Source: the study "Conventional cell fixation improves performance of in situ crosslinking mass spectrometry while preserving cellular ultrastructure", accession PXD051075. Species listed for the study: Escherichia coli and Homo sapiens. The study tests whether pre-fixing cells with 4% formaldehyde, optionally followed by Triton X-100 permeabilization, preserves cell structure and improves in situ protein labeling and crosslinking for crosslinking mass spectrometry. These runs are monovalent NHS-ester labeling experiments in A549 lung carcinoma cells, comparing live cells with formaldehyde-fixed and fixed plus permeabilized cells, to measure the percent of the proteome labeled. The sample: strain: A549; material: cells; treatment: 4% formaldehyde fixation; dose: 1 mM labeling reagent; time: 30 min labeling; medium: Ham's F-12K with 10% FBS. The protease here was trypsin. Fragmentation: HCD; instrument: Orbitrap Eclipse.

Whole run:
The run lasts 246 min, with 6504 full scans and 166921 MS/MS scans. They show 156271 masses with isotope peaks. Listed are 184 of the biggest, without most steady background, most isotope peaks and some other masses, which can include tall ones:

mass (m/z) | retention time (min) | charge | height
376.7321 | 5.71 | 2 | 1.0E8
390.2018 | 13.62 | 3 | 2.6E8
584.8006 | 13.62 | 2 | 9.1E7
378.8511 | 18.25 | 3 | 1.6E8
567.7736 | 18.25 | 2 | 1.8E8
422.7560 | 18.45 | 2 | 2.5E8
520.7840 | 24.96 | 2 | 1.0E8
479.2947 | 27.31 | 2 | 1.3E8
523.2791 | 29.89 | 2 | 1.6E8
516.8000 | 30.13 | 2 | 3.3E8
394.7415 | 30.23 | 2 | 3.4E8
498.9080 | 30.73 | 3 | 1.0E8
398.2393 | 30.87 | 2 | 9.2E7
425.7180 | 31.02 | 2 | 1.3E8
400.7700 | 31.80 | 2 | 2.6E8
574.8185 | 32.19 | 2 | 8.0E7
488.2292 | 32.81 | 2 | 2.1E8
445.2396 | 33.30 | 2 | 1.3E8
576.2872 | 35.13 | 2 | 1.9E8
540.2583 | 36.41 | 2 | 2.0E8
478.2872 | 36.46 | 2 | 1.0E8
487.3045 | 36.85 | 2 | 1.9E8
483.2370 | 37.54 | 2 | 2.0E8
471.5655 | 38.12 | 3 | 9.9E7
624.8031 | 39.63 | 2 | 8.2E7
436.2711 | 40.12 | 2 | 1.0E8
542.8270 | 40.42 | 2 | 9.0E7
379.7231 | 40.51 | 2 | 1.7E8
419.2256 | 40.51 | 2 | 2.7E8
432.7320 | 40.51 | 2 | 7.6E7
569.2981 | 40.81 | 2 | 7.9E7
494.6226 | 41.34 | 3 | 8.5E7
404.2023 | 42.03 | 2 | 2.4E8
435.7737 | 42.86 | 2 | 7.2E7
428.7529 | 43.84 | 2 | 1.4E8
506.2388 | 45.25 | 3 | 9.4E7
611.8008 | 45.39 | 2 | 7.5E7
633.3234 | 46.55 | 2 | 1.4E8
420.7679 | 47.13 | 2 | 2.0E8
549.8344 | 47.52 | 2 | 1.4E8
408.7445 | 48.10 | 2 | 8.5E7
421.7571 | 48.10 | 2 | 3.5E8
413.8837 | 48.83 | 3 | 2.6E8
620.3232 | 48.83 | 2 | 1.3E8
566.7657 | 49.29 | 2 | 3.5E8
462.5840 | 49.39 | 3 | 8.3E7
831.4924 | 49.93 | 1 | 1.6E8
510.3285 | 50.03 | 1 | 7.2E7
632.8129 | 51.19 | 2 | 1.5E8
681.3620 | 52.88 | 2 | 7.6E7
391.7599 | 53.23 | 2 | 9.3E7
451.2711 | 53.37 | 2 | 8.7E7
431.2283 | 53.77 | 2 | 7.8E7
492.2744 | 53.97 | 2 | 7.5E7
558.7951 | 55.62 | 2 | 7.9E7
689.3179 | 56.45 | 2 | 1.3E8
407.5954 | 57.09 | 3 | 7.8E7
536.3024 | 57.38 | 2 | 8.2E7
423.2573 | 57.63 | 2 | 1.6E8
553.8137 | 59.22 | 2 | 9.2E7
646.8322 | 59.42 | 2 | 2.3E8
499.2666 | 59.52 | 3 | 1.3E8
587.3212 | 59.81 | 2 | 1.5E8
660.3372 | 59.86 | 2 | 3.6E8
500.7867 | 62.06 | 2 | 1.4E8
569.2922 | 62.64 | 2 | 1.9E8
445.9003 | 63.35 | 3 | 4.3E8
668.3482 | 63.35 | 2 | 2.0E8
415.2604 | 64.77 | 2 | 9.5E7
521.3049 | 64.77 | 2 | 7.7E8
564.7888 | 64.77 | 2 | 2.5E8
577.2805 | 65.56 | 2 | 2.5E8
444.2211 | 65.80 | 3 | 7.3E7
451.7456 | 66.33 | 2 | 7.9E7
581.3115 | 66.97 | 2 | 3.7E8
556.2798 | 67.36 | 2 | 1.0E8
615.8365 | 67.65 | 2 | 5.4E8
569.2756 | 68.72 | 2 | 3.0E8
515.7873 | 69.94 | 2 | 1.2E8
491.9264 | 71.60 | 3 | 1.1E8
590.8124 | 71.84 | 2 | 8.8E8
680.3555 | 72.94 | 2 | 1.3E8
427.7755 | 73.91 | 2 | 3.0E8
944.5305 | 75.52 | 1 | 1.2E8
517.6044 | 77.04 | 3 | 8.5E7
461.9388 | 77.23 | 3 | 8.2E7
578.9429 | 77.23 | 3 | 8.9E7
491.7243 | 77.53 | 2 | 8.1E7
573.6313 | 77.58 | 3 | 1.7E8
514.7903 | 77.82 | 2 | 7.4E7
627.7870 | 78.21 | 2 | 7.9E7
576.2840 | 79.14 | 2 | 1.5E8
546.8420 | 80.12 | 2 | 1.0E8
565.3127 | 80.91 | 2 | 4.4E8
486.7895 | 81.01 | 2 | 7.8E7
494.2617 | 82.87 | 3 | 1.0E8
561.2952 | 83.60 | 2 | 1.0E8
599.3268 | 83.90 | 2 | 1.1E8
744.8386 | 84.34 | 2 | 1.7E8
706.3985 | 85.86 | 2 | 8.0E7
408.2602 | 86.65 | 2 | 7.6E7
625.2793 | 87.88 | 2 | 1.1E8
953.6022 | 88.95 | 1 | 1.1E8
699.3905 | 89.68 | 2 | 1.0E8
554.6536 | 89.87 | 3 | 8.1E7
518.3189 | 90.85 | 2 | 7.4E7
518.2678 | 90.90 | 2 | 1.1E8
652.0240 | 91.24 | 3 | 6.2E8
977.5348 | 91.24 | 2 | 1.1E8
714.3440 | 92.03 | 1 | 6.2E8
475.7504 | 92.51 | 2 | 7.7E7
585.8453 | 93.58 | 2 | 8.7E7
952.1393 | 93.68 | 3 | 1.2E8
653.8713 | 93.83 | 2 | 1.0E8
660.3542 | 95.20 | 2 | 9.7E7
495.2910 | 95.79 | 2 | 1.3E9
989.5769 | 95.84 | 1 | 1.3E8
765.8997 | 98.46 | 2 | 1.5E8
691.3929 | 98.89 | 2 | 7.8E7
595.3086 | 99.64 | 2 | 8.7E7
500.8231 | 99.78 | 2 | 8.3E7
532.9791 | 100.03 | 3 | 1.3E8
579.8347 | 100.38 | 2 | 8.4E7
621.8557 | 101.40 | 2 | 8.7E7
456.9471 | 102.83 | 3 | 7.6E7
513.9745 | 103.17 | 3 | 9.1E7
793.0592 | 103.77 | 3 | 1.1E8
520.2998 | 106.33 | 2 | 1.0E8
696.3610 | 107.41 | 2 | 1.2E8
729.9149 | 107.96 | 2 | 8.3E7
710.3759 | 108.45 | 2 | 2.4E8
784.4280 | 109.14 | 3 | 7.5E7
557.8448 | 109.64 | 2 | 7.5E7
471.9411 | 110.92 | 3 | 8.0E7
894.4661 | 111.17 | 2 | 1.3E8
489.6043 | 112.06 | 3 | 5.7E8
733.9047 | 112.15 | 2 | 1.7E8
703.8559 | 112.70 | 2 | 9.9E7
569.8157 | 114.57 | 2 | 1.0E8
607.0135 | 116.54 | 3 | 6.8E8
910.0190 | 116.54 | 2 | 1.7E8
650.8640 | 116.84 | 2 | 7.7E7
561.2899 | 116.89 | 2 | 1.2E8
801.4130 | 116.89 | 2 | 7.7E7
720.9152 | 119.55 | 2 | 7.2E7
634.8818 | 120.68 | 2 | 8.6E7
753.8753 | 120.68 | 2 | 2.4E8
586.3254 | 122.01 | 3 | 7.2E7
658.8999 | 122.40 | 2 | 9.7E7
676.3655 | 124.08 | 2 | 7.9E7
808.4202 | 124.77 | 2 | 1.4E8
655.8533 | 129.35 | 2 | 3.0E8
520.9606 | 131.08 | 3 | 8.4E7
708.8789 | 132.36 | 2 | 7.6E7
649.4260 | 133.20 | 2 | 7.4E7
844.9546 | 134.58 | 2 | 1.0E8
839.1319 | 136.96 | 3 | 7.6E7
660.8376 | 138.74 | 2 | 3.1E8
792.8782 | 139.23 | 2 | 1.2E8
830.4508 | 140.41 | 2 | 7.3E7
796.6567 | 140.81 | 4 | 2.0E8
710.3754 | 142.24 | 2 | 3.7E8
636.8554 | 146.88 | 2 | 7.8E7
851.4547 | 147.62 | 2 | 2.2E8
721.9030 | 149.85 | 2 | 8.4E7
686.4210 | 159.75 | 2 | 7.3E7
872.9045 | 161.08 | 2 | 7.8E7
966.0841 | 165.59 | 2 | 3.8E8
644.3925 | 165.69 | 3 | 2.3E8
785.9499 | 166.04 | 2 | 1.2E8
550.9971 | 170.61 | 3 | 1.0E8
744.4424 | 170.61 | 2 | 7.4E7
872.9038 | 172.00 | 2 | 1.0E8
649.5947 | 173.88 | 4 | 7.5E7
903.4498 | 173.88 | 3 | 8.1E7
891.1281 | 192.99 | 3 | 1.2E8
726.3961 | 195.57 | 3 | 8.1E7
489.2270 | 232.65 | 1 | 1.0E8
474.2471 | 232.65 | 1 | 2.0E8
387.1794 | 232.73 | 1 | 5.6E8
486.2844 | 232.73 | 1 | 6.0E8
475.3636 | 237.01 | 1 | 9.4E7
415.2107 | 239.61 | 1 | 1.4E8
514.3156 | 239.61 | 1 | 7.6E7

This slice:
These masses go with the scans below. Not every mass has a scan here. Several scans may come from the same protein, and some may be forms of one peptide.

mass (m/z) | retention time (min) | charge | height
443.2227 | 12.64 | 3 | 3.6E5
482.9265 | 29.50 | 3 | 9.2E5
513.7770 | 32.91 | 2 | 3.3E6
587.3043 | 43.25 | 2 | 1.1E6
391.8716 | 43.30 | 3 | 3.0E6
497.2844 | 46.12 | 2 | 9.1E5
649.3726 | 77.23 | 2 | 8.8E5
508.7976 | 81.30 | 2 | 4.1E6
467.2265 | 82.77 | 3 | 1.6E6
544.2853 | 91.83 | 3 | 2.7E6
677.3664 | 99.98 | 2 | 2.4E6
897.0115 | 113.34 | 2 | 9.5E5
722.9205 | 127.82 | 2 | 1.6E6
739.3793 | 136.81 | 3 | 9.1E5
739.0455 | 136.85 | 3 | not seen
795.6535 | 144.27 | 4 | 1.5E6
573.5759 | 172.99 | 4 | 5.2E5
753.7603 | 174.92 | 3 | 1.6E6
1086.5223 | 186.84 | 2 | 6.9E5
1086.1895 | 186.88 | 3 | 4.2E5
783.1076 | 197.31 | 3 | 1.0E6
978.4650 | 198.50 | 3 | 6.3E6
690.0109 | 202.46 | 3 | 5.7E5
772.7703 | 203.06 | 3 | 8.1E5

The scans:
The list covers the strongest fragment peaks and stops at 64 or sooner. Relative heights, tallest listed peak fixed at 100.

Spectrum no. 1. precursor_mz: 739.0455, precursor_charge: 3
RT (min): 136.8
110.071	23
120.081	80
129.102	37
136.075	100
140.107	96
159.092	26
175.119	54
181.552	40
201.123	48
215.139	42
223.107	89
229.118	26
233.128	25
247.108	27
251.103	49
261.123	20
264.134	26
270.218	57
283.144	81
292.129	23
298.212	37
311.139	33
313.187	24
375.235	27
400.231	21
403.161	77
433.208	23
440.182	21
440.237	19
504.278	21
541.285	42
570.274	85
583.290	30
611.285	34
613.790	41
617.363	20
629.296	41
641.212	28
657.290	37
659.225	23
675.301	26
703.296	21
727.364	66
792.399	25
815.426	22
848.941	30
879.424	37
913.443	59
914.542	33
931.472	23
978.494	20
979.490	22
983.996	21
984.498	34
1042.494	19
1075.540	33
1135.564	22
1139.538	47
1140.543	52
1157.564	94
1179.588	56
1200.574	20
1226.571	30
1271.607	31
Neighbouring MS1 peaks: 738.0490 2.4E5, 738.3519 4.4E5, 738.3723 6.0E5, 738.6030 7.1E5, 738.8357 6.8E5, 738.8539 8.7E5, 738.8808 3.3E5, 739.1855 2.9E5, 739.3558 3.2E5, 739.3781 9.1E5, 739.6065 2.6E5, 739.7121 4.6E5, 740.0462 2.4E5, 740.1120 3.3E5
Putative peptide: QYQVLK[+56.0262]QNPFWWTHQR
Match probability: 90%
Labelled peaks: 110.071 (immonium H) | 120.081 (immonium F) | 136.075 (immonium Y) | 159.092 (immonium W) | 175.119 (y1+) | 264.134 (a2+) | 292.129 (b2+) | 403.161 (b3-NH3+) | 440.237 (y3+) | 504.278 (int YQVL) | 541.285 (y4+) | 727.364 (y5+) | 792.399 (y11++) | 848.941 (y12++) | 913.443 (y6+) | 1042.494 (y7-H2O+) | 1140.543 (y8-NH3+) | 1157.564 (y8+) | 1271.607 (y9+)

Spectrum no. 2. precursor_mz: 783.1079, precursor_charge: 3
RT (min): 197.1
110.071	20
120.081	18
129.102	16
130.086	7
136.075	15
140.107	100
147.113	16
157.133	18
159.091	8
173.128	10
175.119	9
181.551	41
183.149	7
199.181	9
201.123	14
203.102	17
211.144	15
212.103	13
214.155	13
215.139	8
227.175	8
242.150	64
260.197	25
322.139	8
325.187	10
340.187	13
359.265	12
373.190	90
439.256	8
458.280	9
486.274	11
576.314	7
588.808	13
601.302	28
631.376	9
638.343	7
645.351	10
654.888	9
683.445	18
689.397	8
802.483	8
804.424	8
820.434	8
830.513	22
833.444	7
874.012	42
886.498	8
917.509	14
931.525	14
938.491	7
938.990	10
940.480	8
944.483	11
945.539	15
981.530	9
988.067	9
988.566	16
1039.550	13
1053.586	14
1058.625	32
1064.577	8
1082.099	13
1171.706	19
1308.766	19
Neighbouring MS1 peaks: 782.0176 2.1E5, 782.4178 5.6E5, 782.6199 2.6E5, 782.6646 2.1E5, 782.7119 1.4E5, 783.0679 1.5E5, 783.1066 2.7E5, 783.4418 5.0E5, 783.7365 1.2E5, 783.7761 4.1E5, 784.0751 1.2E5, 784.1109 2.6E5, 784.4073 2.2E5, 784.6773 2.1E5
Putative peptide: K[+56.0262]GMLDPLEVHLLDFPNIVIK
Match probability: 90%
Labelled peaks: 110.071 (immonium H) | 120.081 (immonium F) | 129.102 (y1-H2O+) | 130.086 (y1-NH3+) | 147.113 (y1+) | 157.133 (a1+) | 183.149 (int PL-CO) | 199.181 (int LL-CO) | 211.144 (int PL) | 212.103 (int PN) | 214.155 (a2+) | 227.175 (int LL) | 242.150 (b2+) | 260.197 (y2+) | 325.187 (int PNI) | 340.187 (int PLE) | 359.265 (y3+) | 373.190 (b3+) | 439.256 (int LDPL) | 458.280 (a4+) | 486.274 (b4+) | 576.314 (int PLEVH) | 588.808 (b10++) | 601.302 (b5+) | 645.351 (b11++) | 654.888 (y11++) | 683.445 (y6+) | 689.397 (int PLEVHL) | 830.513 (y7+) | 874.012 (y15++) | 931.525 (y16++) | 938.491 (b16++) | 938.990 (b16++ M+1) | 940.480 (b8+) | 945.539 (y8+) | 988.067 (y17++) | 988.566 (y17++ M+1) | 1039.550 (b9+) | 1053.586 (y18++) | 1058.625 (y9+) | 1082.099 (y19++) | 1171.706 (y10+) | 1308.766 (y11+)

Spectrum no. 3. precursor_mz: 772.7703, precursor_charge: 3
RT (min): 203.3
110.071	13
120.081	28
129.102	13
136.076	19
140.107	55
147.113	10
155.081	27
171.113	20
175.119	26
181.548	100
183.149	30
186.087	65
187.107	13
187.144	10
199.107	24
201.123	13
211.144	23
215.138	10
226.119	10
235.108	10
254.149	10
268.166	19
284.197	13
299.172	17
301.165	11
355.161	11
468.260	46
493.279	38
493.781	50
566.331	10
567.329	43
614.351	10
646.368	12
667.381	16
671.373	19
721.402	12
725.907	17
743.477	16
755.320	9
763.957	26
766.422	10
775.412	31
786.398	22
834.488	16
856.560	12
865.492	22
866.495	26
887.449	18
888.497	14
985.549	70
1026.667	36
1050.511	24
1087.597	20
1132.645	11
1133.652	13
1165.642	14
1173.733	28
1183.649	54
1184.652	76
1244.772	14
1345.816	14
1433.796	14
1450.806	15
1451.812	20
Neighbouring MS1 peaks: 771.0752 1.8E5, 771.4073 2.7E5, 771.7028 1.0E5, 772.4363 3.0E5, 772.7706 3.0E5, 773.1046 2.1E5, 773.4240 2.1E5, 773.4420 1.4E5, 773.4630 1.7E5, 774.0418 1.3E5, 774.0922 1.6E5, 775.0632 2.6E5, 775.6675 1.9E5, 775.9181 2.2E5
Putative peptide: ANIPWK[+56.0262]VPGLPTPIENMILR picked at isotope +1
Match probability: 90%
Labelled peaks: 175.119 (y1+) | 186.087 (b2+) | 254.149 (int VPG) | 268.166 (int PGL) | 299.172 (b3+) | 468.260 (int PWK[+56.0262]) | 493.279 (y8++) | 493.781 (y8++ M+1) | 567.329 (int PWK[+56.0262]V) | 646.368 (y5+) | 721.402 (int PWK[+56.0262]VPG) | 725.907 (y13++) | 766.422 (b6+) | 775.412 (y6+) | 865.492 (b7+) | 866.495 (b7+ M+1) | 888.497 (y7+) | 985.549 (y8+) | 1132.645 (b10+) | 1133.652 (b10+ M+1) | 1165.642 (y10-H2O+) | 1183.649 (y10+) | 1184.652 (y10+ M+1) | 1450.806 (y13+) | 1451.812 (y13+ M+1)

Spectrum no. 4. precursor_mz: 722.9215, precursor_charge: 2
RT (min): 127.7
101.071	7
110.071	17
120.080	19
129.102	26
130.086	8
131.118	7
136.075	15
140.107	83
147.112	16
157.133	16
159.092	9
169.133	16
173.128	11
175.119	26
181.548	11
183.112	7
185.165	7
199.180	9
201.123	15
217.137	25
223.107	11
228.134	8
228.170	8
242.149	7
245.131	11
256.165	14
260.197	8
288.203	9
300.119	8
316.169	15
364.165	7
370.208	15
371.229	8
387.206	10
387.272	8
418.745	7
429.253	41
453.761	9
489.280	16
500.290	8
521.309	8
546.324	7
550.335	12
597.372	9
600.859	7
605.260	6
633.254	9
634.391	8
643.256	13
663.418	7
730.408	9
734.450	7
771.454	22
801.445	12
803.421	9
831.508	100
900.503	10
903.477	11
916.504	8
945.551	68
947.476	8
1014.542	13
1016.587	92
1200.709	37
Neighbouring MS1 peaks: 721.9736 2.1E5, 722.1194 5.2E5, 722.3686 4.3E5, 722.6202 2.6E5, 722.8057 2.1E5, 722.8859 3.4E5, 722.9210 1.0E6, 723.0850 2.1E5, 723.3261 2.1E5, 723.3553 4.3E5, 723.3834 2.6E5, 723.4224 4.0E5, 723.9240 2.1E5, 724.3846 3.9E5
Putative peptide: IMK[+56.0262]ANPALYVLR
Match probability: 90%
Labelled peaks: 136.075 (immonium Y) | 175.119 (y1+) | 217.137 (a2+) | 228.170 (int K[+56.0262]A-CO) | 245.131 (b2+) | 256.165 (int K[+56.0262]A) | 288.203 (y2+) | 316.169 (int MK[+56.0262]) | 370.208 (int K[+56.0262]AN) | 387.206 (int MK[+56.0262]A) | 387.272 (y3+) | 429.253 (b3+) | 500.290 (b4+) | 550.335 (y4+) | 600.859 (y10++) | 663.418 (y5+) | 734.450 (y6+) | 831.508 (y7+) | 945.551 (y8+) | 1016.587 (y9+) | 1200.709 (y10+)

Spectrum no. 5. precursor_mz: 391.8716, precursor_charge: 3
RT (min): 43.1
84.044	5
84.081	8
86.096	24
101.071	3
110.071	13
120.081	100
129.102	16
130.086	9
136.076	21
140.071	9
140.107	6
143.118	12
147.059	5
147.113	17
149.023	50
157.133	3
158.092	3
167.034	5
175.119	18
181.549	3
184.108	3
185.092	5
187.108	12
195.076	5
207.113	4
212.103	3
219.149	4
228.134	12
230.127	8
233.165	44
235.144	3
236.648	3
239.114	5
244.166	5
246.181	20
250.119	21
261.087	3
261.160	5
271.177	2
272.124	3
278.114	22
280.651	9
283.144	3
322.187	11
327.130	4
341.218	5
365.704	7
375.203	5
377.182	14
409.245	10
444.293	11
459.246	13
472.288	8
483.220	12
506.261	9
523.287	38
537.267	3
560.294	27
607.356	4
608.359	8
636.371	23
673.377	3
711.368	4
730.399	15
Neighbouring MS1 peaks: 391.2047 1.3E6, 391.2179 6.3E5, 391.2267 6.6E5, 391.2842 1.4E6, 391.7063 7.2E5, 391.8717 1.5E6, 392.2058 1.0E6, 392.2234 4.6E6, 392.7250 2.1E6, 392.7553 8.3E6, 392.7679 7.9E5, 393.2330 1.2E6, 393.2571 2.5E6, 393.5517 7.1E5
Putative peptide: QTDVGITHFR
Match probability: 99%
Labelled peaks: 84.044 (immonium Q-NH3) | 86.096 (immonium L/I) | 101.071 (a1+) | 110.071 (immonium H) | 120.081 (immonium F) | 158.092 (y1-NH3+) | 175.119 (y1+) | 212.103 (b2-H2O+) | 230.127 (y3++) | 272.124 (int DVG) | 280.651 (y4++) | 322.187 (y2+) | 327.130 (b3-H2O+) | 365.704 (y6++) | 459.246 (y3+) | 483.220 (b5-H2O+) | 560.294 (y4+) | 673.377 (y5+) | 730.399 (y6+)

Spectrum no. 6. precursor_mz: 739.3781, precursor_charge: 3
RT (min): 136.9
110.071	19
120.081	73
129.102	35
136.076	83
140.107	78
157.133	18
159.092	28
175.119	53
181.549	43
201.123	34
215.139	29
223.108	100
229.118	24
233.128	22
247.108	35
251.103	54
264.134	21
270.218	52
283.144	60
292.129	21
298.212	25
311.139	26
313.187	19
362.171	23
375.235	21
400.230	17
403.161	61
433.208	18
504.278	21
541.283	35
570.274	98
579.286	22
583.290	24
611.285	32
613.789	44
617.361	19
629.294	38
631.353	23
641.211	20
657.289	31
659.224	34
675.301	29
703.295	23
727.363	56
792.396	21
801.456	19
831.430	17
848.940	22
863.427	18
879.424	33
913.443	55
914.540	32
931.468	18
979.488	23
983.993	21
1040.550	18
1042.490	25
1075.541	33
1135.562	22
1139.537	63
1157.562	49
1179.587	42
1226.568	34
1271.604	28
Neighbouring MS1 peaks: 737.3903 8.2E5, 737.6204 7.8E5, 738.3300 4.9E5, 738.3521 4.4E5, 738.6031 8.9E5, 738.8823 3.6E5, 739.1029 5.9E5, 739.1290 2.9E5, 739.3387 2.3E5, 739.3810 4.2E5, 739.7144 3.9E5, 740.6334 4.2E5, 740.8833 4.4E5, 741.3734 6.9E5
Putative peptide: QYQVLK[+56.0262]QNPFWWTHQR picked at isotope +1
Match probability: 90%
Labelled peaks: 110.071 (immonium H) | 120.081 (immonium F) | 136.076 (immonium Y) | 159.092 (immonium W) | 175.119 (y1+) | 264.134 (a2+) | 292.129 (b2+) | 403.161 (b3-NH3+) | 504.278 (int YQVL) | 541.283 (y4+) | 579.286 (y8++) | 727.363 (y5+) | 792.396 (y11++) | 848.940 (y12++) | 913.443 (y6+) | 1040.550 (b8-H2O+) | 1157.562 (y8+) | 1271.604 (y9+)

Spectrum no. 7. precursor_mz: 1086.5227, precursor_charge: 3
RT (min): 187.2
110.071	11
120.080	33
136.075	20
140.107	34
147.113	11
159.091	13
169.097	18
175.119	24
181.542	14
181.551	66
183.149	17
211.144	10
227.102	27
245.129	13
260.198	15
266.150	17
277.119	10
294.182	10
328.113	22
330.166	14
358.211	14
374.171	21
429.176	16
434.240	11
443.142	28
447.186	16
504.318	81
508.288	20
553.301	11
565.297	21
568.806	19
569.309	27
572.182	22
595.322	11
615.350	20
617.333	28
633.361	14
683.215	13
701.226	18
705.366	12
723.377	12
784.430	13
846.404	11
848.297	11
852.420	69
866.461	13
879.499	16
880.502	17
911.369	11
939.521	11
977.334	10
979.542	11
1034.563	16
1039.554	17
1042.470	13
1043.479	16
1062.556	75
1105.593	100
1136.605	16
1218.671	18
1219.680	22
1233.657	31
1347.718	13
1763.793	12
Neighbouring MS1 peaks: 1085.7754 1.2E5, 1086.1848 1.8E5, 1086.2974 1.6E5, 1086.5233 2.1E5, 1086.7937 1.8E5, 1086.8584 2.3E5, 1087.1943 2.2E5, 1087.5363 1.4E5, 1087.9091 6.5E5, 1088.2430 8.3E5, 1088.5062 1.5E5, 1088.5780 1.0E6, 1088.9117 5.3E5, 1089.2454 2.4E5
Putative peptide: HSVK[+56.0262]SQEPLPDDDEEFELPEFVEPFLK picked at isotope +1
Match probability: 90%
Labelled peaks: 110.071 (immonium H) | 120.080 (immonium F) | 147.113 (y1+) | 183.149 (int PL-CO) | 211.144 (int PL) | 227.102 (int EP) | 245.129 (int PF) | 260.198 (y2+) | 277.119 (int EF) | 328.113 (int PDD) | 358.211 (int PFL) | 374.171 (int PEF) | 443.142 (int PDDD) | 504.318 (y4+) | 508.288 (b4+) | 553.301 (y9++) | 572.182 (int PDDDE) | 595.322 (b5+) | 615.350 (y5-H2O+) | 633.361 (y5+) | 701.226 (int PDDDEE) | 705.366 (b6-H2O+) | 723.377 (b6+) | 852.420 (b7+) | 879.499 (y7+) | 880.502 (y7+ M+1) | 1034.563 (a9+) | 1062.556 (b9+) | 1105.593 (y9+) | 1218.671 (y10+) | 1219.680 (y10+ M+1) | 1347.718 (y11+)

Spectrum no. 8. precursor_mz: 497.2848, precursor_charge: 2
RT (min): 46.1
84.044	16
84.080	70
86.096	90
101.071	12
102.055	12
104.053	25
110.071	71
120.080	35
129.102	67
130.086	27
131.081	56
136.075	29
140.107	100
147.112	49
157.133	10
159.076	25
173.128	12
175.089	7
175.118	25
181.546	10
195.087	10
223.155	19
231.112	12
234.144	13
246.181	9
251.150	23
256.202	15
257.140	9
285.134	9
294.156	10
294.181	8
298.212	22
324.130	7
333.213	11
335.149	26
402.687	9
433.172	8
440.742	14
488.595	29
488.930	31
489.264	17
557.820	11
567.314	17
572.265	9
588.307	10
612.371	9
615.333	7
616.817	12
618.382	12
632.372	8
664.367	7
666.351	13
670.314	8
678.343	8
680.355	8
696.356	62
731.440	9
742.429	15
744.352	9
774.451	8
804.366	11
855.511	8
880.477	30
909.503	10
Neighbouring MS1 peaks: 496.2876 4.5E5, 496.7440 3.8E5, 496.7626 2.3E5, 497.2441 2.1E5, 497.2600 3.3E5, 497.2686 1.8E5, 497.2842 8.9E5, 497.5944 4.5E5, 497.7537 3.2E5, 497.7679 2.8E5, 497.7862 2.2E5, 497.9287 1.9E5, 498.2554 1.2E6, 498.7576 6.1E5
Putative peptide: LK[+56.0262]EAYSVK
Match probability: 90%
Labelled peaks: 84.044 (immonium E-H2O) | 84.080 (immonium K-NH3) | 86.096 (immonium L/I) | 102.055 (immonium E) | 129.102 (y1-H2O+) | 130.086 (y1-NH3+) | 136.075 (immonium Y) | 147.112 (y1+) | 246.181 (y2+) | 298.212 (b2+) | 333.213 (y3+) | 440.742 (y7++) | 567.314 (y5+) | 678.343 (y6-H2O+) | 696.356 (y6+) | 880.477 (y7+)

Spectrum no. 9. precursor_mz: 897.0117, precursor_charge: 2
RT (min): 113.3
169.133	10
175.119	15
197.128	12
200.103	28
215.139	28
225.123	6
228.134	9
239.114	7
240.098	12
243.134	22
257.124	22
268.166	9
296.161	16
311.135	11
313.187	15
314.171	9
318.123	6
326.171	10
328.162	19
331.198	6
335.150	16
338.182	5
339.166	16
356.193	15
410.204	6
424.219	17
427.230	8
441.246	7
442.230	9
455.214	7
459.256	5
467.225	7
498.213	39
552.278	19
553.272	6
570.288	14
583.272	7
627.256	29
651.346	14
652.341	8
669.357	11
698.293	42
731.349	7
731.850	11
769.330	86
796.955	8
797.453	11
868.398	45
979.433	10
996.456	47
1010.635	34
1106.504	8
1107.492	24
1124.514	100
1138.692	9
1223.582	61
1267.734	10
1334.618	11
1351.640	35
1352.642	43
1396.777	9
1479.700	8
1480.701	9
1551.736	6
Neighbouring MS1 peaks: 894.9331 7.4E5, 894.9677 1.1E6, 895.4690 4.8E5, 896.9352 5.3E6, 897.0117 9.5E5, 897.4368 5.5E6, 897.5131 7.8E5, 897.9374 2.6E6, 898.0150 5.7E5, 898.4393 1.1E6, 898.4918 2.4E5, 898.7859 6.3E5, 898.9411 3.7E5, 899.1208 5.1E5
Putative peptide: SLPVEEQPK[+56.0262]QIIVTR
Match probability: 35%
Labelled peaks: 175.119 (y1+) | 796.955 (y13++) | 797.453 (y13++ M+1) | 1010.635 (y8+) | 1138.692 (y9+) | 1267.734 (y10+) | 1396.777 (y11+)

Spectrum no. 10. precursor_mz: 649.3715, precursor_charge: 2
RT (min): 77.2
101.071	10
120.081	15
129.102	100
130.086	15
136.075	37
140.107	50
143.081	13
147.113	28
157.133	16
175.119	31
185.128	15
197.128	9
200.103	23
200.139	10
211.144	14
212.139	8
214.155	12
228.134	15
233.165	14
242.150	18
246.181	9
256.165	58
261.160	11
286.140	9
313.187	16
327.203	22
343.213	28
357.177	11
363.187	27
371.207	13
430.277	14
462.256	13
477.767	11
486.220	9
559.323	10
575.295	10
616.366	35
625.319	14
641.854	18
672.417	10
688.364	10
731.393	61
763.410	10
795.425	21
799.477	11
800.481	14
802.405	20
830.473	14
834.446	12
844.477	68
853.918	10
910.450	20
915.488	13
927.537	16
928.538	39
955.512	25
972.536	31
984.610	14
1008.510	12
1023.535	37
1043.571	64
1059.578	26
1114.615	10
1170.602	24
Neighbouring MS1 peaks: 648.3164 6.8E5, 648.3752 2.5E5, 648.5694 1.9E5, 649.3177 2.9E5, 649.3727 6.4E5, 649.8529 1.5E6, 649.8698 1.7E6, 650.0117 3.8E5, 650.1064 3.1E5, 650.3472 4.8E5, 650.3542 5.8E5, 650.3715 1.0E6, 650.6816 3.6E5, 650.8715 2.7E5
Putative peptide: K[+56.0262]WQQLQAK[+56.0262]R
Match probability: 35%
Labelled peaks: 101.071 (immonium Q) | 157.133 (a1+) | 175.119 (y1+) | 343.213 (a2+) | 371.207 (b2+) | 430.277 (y3+) | 799.477 (y6+) | 927.537 (y7+)

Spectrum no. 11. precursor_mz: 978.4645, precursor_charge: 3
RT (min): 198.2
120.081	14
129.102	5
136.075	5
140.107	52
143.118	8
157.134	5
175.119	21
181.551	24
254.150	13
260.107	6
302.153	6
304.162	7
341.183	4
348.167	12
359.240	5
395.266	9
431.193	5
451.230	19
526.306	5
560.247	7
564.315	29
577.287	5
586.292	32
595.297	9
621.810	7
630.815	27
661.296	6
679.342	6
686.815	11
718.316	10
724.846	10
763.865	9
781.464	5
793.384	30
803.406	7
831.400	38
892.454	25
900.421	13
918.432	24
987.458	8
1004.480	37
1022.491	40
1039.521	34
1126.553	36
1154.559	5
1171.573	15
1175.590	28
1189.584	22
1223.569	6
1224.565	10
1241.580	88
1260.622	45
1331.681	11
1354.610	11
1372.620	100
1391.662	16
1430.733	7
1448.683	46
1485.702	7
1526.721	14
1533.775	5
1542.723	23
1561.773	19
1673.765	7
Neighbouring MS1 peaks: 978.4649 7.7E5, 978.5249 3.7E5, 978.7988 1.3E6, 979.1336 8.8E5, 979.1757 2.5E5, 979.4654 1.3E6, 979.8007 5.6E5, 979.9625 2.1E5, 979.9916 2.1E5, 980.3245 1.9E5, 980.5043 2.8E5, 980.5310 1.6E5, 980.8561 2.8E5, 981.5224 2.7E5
Putative peptide: unknown

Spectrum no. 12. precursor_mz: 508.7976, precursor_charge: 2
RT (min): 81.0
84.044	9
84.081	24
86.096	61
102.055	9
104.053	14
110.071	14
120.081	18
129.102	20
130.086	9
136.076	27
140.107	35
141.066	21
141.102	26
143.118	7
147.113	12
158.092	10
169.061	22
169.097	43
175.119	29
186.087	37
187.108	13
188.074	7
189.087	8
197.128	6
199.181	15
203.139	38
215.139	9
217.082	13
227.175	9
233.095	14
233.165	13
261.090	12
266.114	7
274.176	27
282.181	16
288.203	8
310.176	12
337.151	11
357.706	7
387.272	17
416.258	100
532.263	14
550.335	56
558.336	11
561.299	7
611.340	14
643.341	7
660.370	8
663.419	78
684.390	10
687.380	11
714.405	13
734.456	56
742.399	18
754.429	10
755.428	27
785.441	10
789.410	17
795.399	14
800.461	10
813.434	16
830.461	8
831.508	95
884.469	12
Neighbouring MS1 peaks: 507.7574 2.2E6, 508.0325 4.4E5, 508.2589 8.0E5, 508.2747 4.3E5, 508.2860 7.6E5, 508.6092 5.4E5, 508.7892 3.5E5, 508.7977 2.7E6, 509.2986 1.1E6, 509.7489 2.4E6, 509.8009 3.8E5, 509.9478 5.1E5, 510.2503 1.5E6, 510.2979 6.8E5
Relative to scan 4, the neutral mass is about 428.25 Da lighter. Recurring here: scan 4's y1+, y2+, y3+, y4+, y5+, y6+ and y7+.
Putative peptide: ANPALYVLR
Match probability: 99%
Labelled peaks: 86.096 (immonium L/I) | 136.076 (immonium Y) | 141.102 (int PA-CO) | 158.092 (a2+) | 169.061 (b2-NH3+) | 169.097 (int PA) | 175.119 (y1+) | 186.087 (b2+) | 266.114 (b3-NH3+) | 282.181 (int PAL) | 288.203 (y2+) | 337.151 (b4-NH3+) | 387.272 (y3+) | 416.258 (y7++) | 550.335 (y4+) | 663.419 (y5+) | 734.456 (y6+) | 831.508 (y7+)

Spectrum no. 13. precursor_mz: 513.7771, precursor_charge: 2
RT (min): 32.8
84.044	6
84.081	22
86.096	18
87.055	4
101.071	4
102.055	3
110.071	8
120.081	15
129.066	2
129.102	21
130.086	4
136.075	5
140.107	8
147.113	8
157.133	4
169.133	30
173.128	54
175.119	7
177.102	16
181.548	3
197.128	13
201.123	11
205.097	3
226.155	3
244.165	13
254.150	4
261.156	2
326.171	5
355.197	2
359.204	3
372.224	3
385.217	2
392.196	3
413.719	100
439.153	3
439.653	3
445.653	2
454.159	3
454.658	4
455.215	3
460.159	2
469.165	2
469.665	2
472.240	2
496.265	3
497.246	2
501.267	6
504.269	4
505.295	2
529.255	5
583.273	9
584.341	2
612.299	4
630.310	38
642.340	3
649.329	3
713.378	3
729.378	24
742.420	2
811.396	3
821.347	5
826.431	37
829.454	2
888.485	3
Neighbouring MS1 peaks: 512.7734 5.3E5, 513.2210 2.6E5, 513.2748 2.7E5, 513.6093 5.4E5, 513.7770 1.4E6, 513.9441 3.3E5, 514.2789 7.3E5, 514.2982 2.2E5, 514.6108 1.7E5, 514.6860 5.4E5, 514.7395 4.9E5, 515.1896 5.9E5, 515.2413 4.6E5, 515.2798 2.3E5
Putative peptide: SLPVEEQPK
Match probability: 99%
Labelled peaks: 84.044 (immonium E-H2O) | 84.081 (immonium K-NH3) | 86.096 (immonium L/I) | 101.071 (immonium Q) | 102.055 (immonium E) | 129.102 (y1-H2O+) | 130.086 (y1-NH3+) | 147.113 (y1+) | 169.133 (int PV-CO) | 173.128 (a2+) | 197.128 (int PV) | 201.123 (b2+) | 226.155 (y2-H2O+) | 244.165 (y2+) | 326.171 (int PVE) | 355.197 (y3-NH3+) | 372.224 (y3+) | 413.719 (y7++) | 455.215 (int PVEE) | 501.267 (y4+) | 583.273 (int PVEEQ) | 612.299 (y5-H2O+) | 630.310 (y5+) | 729.378 (y6+) | 826.431 (y7+)
Likely also present: KAALEAQNALHNMK, 3+, precursor 513.61. Ions: 392.196 (y3+) | 529.255 (y4+) | 584.341 (b6+) | 642.340 (y5+) | 713.378 (y6+)

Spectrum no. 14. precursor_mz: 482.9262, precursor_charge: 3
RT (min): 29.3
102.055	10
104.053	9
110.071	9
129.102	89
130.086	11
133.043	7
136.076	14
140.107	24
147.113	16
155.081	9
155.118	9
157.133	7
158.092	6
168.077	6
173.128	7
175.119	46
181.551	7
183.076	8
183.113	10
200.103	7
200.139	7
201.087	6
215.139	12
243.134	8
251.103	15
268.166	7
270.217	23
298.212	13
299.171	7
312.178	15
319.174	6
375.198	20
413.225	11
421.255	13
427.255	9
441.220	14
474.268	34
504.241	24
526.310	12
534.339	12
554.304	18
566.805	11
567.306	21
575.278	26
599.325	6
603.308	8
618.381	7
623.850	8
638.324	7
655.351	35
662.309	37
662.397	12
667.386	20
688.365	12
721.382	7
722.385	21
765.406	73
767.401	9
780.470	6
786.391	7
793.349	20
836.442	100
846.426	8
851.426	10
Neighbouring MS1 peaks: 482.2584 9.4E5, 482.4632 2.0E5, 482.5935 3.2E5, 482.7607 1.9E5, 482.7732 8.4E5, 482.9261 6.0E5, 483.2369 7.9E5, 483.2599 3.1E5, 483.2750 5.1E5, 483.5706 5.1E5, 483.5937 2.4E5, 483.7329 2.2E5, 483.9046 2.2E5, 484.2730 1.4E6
Putative peptide: K[+56.0262]LEQC[+57.0215]NTELKK
Match probability: 40%
Labelled peaks: 102.055 (immonium E) | 129.102 (y1-H2O+) | 130.086 (y1-NH3+) | 133.043 (immonium C(cam)) | 147.113 (y1+) | 157.133 (a1+) | 270.217 (a2+) | 298.212 (b2+) | 427.255 (b3+) | 575.278 (y9++) | 618.381 (y5+)

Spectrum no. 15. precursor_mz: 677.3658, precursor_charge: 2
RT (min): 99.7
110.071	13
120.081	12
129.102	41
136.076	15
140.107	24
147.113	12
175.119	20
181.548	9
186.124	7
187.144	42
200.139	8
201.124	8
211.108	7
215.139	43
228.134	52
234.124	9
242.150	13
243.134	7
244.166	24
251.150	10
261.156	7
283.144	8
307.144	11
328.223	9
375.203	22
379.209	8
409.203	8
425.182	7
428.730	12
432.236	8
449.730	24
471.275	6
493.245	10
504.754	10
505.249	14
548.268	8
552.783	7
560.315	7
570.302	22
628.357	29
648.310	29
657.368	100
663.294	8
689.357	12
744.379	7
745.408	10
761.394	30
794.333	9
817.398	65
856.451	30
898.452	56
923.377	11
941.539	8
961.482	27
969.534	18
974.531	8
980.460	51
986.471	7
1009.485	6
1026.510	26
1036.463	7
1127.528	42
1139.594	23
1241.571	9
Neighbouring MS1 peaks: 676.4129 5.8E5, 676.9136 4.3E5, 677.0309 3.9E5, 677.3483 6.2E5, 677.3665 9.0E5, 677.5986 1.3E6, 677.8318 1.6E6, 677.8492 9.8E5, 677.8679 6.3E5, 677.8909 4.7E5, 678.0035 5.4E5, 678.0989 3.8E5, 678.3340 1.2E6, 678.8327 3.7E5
Putative peptide: TILQHLSEAWR
Match probability: 99%
Labelled peaks: 110.071 (immonium H) | 175.119 (y1+) | 187.144 (a2+) | 215.139 (b2+) | 328.223 (b3+) | 379.209 (int LQH) | 432.236 (y3+) | 449.730 (y7++) | 504.754 (y8-H2O++) | 505.249 (y8-NH3++) | 570.302 (y9++) | 648.310 (y5+) | 761.394 (y6+) | 898.452 (y7+) | 1009.485 (y8-NH3+) | 1026.510 (y8+) | 1139.594 (y9+)
Likely also present: INFYC[+57.0215]PGSALGR, 2+, precursor 677.83. Ions: 228.134 (b2+) | 375.203 (b3+) | 560.315 (y6+) | 657.368 (y7+) | 817.398 (y8+) | 980.460 (y9+) | 1127.528 (y10+) | 1241.571 (y11+)

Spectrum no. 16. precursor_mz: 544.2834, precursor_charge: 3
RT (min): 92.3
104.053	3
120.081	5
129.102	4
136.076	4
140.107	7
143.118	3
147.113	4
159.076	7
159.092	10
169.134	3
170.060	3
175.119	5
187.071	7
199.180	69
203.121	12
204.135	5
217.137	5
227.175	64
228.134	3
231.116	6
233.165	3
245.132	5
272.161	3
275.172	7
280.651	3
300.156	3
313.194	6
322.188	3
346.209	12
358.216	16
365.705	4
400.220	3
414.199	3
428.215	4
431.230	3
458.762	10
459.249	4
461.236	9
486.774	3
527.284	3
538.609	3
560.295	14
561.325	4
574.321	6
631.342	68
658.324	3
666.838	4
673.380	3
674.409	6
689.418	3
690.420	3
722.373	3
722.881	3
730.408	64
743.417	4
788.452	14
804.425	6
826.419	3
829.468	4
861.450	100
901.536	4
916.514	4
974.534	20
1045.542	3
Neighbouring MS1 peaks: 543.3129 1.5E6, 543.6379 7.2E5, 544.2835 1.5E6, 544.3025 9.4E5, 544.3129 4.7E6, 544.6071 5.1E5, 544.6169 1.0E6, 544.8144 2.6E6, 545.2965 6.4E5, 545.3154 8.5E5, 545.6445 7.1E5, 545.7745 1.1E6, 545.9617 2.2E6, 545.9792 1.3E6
Relative to scan 5, the neutral mass is about 457.24 Da heavier. Recurring here: scan 5's y1+, y2+, y3+, y4+, y4++, y5+ and y6++.
Putative peptide: WSK[+56.0262]QTDVGITHFR
Match probability: 75%
Labelled peaks: 120.081 (immonium F) | 159.092 (immonium W) | 175.119 (y1+) | 280.651 (y4++) | 322.188 (y2+) | 365.705 (y6++) | 459.249 (y3+) | 538.609 (p-NH3+++) | 560.295 (y4+) | 673.380 (y5+) | 722.881 (y12++) | 829.468 (y7+) | 1045.542 (y9+)

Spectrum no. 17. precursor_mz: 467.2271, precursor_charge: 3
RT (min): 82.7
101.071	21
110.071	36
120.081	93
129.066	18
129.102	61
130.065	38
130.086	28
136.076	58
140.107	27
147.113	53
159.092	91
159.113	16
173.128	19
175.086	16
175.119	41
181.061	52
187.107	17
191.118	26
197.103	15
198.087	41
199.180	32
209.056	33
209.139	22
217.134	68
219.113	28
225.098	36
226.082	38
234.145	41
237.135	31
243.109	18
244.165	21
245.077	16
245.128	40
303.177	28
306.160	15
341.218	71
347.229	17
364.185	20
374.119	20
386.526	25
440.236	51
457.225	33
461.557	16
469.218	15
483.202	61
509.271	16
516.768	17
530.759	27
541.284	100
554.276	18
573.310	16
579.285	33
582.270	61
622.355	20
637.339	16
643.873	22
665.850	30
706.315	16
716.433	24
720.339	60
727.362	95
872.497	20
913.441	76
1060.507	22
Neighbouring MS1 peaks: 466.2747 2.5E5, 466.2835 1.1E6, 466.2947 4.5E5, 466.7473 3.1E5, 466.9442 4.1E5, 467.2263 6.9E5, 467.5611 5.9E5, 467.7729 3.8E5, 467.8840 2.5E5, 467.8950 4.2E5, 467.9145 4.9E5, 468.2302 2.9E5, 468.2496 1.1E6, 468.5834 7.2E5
Compared with scan 1, this peptide measures about 815.46 Da lighter. Recurring here: scan 1's y1+, y3+, y4+, y5+ and y6+.
Putative peptide: QNPFWWTHQR
Match probability: 99%
Labelled peaks: 101.071 (a1+) | 110.071 (immonium H) | 120.081 (immonium F) | 159.092 (immonium W) | 175.119 (y1+) | 225.098 (b2-H2O+) | 226.082 (b2-NH3+) | 243.109 (b2+) | 303.177 (y2+) | 364.185 (y5++) | 386.526 (y8+++) | 440.236 (y3+) | 457.225 (y6++) | 469.218 (b4-H2O+) | 530.759 (y7++) | 541.284 (y4+) | 579.285 (y8++) | 727.362 (y5+) | 913.441 (y6+) | 1060.507 (y7+)
Likely also present: HVMDVVDEELSK, 3+, precursor 467.56. Ions: 147.113 (y1+) | 234.145 (y2+) | 237.135 (b2+) | 347.229 (y3+) | 483.202 (b4+) | 582.270 (b5+) | 720.339 (y6+)

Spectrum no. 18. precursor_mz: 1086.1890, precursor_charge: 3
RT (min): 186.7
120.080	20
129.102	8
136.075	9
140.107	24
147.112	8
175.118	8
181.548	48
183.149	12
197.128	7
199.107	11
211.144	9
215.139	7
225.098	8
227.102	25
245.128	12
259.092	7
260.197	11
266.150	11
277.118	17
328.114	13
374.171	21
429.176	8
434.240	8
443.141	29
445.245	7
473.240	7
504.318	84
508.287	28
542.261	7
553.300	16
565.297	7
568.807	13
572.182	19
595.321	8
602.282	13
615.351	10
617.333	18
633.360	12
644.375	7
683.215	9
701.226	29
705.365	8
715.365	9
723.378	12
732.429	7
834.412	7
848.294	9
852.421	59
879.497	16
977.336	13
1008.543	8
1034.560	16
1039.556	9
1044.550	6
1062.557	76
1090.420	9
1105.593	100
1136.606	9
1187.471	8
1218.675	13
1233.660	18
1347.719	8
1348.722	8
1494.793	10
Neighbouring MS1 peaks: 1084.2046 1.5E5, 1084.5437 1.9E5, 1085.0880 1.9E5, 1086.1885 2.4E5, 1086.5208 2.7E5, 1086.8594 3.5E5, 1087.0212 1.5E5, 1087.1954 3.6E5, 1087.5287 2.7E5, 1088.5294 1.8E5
Putative peptide: HSVK[+56.0262]SQEPLPDDDEEFELPEFVEPFLK
Match probability: 90%
Labelled peaks: 120.080 (immonium F) | 129.102 (y1-H2O+) | 147.112 (y1+) | 183.149 (int PL-CO) | 199.107 (int EP-CO) | 211.144 (int PL) | 225.098 (b2+) | 227.102 (int EP) | 245.128 (int PF) | 259.092 (int EE) | 260.197 (y2+) | 277.118 (int EF) | 328.114 (int PDD) | 374.171 (int PEF) | 443.141 (int PDDD) | 473.240 (int PEFV) | 504.318 (y4+) | 508.287 (b4+) | 553.300 (y9++) | 572.182 (int PDDDE) | 595.321 (b5+) | 602.282 (int PEFVE) | 615.351 (y5-H2O+) | 633.360 (y5+) | 701.226 (int PDDDEE) | 705.365 (b6-H2O+) | 723.378 (b6+) | 732.429 (y6+) | 834.412 (b7-H2O+) | 852.421 (b7+) | 879.497 (y7+) | 1008.543 (y8+) | 1034.560 (a9+) | 1044.550 (b9-H2O+) | 1062.557 (b9+) | 1105.593 (y9+) | 1218.675 (y10+) | 1347.719 (y11+) | 1348.722 (y11+ M+1) | 1494.793 (y12+)

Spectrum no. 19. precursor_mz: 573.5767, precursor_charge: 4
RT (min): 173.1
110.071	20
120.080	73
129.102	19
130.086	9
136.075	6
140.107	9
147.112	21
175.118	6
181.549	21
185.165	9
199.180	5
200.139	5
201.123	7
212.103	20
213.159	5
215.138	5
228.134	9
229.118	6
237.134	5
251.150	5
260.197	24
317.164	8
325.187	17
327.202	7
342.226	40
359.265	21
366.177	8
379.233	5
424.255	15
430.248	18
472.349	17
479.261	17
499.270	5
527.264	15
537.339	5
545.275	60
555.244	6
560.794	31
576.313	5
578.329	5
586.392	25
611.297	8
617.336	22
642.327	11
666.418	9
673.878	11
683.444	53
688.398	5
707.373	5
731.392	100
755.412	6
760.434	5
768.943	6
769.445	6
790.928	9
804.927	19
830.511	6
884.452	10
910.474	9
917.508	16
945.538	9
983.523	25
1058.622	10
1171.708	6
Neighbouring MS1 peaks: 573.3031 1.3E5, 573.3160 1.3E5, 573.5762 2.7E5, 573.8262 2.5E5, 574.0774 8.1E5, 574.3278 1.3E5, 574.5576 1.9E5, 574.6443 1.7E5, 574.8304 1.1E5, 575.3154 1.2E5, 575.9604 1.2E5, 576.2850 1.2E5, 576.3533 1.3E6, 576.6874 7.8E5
Compared with scan 2, this peptide measures about 56.02 Da lighter. Shared peaks include scan 2's y1+, y2+, y3+, y6+, y7+, y8+, y9+ and y10+. Shifted by that mass: that scan's b3+ to 317.164, b4+ to 430.248, b5+ to 545.275, b8+ to 884.452, b9+ to 983.523.
Putative peptide: KGMLDPLEVHLLDFPNIVIK
Match probability: 99%
Labelled peaks: 110.071 (immonium H) | 120.080 (immonium F) | 129.102 (y1-H2O+) | 130.086 (y1-NH3+) | 147.112 (y1+) | 185.165 (int IV-CO) | 200.139 (int NI-CO) | 201.123 (int LD-CO) | 212.103 (int PN) | 213.159 (int IV) | 228.134 (int NI) | 229.118 (int LD) | 237.134 (int VH) | 251.150 (int HL) | 260.197 (y2+) | 317.164 (b3+) | 325.187 (int PNI) | 327.202 (int NIV) | 342.226 (y6++) | 359.265 (y3+) | 366.177 (int EVH) | 424.255 (int PNIV) | 430.248 (b4+) | 472.349 (y4+) | 479.261 (int LEVH) | 527.264 (b5-H2O+) | 537.339 (int PNIVI) | 545.275 (b5+) | 560.794 (b10++) | 576.313 (int PLEVH) | 586.392 (y5+) | 617.336 (b11++) | 642.327 (b6+) | 666.418 (y6-NH3+) | 673.878 (b12++) | 683.444 (y6+) | 731.392 (b13++) | 755.412 (b7+) | 760.434 (y13-NH3++) | 768.943 (y13++) | 769.445 (y13++ M+1) | 804.927 (b14++) | 830.511 (y7+) | 884.452 (b8+) | 910.474 (b16++) | 945.538 (y8+) | 983.523 (b9+) | 1058.622 (y9+) | 1171.708 (y10+)

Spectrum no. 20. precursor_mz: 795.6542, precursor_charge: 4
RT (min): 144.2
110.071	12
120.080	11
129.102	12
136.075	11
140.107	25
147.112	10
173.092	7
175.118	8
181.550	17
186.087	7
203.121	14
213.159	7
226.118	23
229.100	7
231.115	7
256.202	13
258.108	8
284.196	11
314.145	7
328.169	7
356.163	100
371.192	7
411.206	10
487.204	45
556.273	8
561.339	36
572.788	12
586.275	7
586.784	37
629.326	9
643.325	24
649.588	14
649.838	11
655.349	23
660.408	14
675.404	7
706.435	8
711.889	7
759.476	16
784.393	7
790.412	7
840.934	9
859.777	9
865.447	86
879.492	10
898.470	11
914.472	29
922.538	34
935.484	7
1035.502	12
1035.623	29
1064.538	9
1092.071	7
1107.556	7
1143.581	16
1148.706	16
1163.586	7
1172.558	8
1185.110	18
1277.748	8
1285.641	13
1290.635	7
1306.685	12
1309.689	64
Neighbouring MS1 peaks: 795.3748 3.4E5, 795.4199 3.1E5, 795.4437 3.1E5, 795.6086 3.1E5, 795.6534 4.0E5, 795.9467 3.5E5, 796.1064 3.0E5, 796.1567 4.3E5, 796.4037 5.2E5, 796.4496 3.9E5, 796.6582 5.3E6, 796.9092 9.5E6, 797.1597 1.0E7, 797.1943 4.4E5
Putative peptide: C[+39.9949]IVMVPQWGTHQTVHLPGQLPQHEYLK
Match probability: 40%
Labelled peaks: 110.071 (immonium H) | 129.102 (y1-H2O+) | 136.075 (immonium Y) | 147.112 (y1+) | 186.087 (int GQ) | 203.121 (int VM-CO) | 213.159 (int IV) | 226.118 (int PQ) | 229.100 (a2+) | 231.115 (int VM) | 328.169 (a3+) | 356.163 (b3+) | 487.204 (b4+) | 586.275 (b5+) | 655.349 (y11++) | 711.889 (y12++) | 790.412 (y20+++) | 865.447 (y22+++) | 898.470 (y23+++) | 914.472 (y7+) | 1092.071 (y19++) | 1185.110 (y20++) | 1309.689 (y11+)

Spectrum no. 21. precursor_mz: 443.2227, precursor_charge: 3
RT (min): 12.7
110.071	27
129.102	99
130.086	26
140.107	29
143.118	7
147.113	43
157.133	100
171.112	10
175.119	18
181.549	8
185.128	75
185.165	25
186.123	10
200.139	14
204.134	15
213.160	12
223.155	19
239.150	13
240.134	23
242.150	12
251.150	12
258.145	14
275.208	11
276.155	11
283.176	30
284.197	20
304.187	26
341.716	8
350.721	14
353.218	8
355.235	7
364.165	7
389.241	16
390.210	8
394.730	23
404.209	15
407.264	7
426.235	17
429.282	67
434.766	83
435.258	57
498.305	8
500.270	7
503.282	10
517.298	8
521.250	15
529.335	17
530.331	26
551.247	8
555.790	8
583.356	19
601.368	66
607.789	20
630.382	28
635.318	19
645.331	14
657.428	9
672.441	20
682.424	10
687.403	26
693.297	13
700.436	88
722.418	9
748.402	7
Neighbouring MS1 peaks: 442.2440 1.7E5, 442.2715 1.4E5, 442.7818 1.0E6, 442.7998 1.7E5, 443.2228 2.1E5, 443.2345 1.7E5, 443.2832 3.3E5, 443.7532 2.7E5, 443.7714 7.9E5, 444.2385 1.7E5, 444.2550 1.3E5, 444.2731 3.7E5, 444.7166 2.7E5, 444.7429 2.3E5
Putative peptide: IIRDHGDMTNR
Match probability: 90%
Labelled peaks: 110.071 (immonium H) | 175.119 (y1+) | 390.210 (y3+) | 404.209 (b7++) | 498.305 (b4+) | 521.250 (y4+) | 551.247 (y9++) | 607.789 (y10++) | 693.297 (y6+)
Likely also present: ALVATPGKK, 2+, precursor 442.78. Ions: 147.113 (y1+) | 185.128 (b2+) | 275.208 (y2+) | 284.197 (b3+) | 355.235 (b4+) | 429.282 (y4+) | 530.331 (y5+) | 601.368 (y6+) | 700.436 (y7+)

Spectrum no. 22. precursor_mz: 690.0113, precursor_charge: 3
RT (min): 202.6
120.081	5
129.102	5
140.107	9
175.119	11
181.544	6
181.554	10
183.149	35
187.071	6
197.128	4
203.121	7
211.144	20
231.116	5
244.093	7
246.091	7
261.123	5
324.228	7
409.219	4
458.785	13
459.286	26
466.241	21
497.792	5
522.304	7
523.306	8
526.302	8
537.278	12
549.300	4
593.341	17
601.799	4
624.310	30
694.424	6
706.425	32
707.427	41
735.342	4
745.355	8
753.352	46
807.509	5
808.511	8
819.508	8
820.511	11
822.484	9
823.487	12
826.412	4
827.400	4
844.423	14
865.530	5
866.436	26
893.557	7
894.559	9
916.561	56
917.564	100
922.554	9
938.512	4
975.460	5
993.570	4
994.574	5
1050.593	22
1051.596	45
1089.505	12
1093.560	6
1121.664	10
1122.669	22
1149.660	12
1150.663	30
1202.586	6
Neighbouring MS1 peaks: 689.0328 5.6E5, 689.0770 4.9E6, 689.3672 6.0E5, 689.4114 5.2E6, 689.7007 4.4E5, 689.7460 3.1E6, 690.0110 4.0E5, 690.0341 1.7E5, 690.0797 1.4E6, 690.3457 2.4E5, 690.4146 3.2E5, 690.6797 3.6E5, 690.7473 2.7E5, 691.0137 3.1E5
Putative peptide: MVTK[+56.0262]NDVMNLLESAGFSR
Match probability: 60%
Labelled peaks: 120.081 (immonium F) | 175.119 (y1+) | 203.121 (a2+) | 231.116 (b2+) | 409.219 (y3+) | 466.241 (y4+) | 537.278 (y5+) | 601.799 (b10++) | 624.310 (y6+) | 735.342 (y7-H2O+) | 745.355 (b6+) | 753.352 (y7+) | 826.412 (b7-H2O+) | 827.400 (b7-NH3+) | 844.423 (b7+) | 866.436 (y8+) | 975.460 (b8+) | 1089.505 (b9+) | 1093.560 (y10+) | 1202.586 (b10+)

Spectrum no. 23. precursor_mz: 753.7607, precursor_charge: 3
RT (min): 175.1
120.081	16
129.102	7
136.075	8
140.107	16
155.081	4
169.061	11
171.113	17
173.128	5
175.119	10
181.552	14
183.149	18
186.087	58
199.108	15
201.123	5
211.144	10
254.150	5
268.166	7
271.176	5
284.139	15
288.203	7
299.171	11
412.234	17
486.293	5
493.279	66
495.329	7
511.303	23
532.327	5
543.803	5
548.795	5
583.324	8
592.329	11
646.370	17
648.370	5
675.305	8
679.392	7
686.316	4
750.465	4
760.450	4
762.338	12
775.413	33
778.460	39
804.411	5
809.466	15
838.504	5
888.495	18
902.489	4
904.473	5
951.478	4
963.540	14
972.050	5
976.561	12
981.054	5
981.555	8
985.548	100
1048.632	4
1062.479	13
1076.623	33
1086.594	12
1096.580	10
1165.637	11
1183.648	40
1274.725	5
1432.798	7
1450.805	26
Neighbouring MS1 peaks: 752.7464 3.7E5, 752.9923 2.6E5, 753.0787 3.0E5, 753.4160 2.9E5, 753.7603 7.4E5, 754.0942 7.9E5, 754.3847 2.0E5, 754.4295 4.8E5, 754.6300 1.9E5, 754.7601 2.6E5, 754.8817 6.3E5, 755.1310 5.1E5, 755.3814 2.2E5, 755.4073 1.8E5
Putative peptide: ANIPWKVPGLPTPIENMILR
Match probability: 99%
Labelled peaks: 155.081 (int PG) | 169.061 (b2-NH3+) | 171.113 (int GL) | 175.119 (y1+) | 183.149 (int IP-CO) | 186.087 (b2+) | 199.108 (int PT) | 211.144 (int IP) | 254.150 (int VPG) | 268.166 (int PGL) | 271.176 (a3+) | 284.139 (int PW) | 288.203 (y2+) | 299.171 (b3+) | 412.234 (int PWK) | 493.279 (y8++) | 511.303 (int PWKV) | 532.327 (y4+) | 543.803 (y9++) | 583.324 (y10-H2O++) | 592.329 (y10++) | 646.370 (y5+) | 775.413 (y6+) | 809.466 (b7+) | 888.495 (y7+) | 963.540 (b9+) | 972.050 (y17-H2O++) | 981.054 (y17++) | 981.555 (y17++ M+1) | 985.548 (y8+) | 1048.632 (a10+) | 1076.623 (b10+) | 1086.594 (y9+) | 1165.637 (y10-H2O+) | 1183.648 (y10+) | 1274.725 (b12+) | 1432.798 (y13-H2O+) | 1450.805 (y13+)

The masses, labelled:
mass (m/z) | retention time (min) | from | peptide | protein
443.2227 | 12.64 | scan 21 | IIRDHGDMTNR | PRPF8
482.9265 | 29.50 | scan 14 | K[+56.0262]LEQC[+57.0215]NTELKK (only a guess) | SMC3, if the peptide is right
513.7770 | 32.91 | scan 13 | SLPVEEQPK | PRPF8
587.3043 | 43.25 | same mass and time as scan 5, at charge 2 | QTDVGITHFR | PRPF8
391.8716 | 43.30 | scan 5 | QTDVGITHFR | PRPF8
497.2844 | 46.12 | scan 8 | LK[+56.0262]EAYSVK | PRPF8
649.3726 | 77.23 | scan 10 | K[+56.0262]WQQLQAK[+56.0262]R (only a guess) | PRPF8, if the peptide is right
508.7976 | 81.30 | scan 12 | ANPALYVLR | PRPF8
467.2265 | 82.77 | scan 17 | QNPFWWTHQR | PRPF8
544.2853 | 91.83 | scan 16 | WSK[+56.0262]QTDVGITHFR (uncertain) | PRPF8, if the peptide is right
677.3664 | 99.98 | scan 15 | TILQHLSEAWR | PRPF8
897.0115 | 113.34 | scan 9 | SLPVEEQPK[+56.0262]QIIVTR (only a guess) | PRPF8, if the peptide is right
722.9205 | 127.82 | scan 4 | IMK[+56.0262]ANPALYVLR | PRPF8
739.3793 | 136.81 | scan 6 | QYQVLK[+56.0262]QNPFWWTHQR picked at isotope +1 | PRPF8
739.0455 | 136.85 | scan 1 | QYQVLK[+56.0262]QNPFWWTHQR | PRPF8
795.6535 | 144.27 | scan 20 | C[+39.9949]IVMVPQWGTHQTVHLPGQLPQHEYLK (only a guess) | PRPF8, if the peptide is right
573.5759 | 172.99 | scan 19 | KGMLDPLEVHLLDFPNIVIK | PRPF8
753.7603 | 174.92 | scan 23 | ANIPWKVPGLPTPIENMILR | PRPF8
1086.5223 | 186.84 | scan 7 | HSVK[+56.0262]SQEPLPDDDEEFELPEFVEPFLK picked at isotope +1 | PRPF8
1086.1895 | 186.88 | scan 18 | HSVK[+56.0262]SQEPLPDDDEEFELPEFVEPFLK | PRPF8
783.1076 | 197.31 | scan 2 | K[+56.0262]GMLDPLEVHLLDFPNIVIK | PRPF8
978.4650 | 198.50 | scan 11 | unassigned | -
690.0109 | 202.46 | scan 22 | MVTK[+56.0262]NDVMNLLESAGFSR (uncertain) | SMC3, if the peptide is right
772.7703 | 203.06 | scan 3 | ANIPWK[+56.0262]VPGLPTPIENMILR picked at isotope +1 | PRPF8

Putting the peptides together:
- Scans 1, 2, 3, 4, 5, 6, 7, 8, 12, 13, 15, 17, 18, 19, 21 and 23: 12 peptides of Pre-mRNA-processing-splicing factor 8 (PRPF8, Q6P2Q9). These scans cover residues 69-79, 363-389, 708-718, 722-741, 846-853, 1345-1354, 1444-1459, 1733-1744, 1851-1859 and 1866-1885 of its 2335 residues. Scans 9, 10, 16 and 20 may belong here too.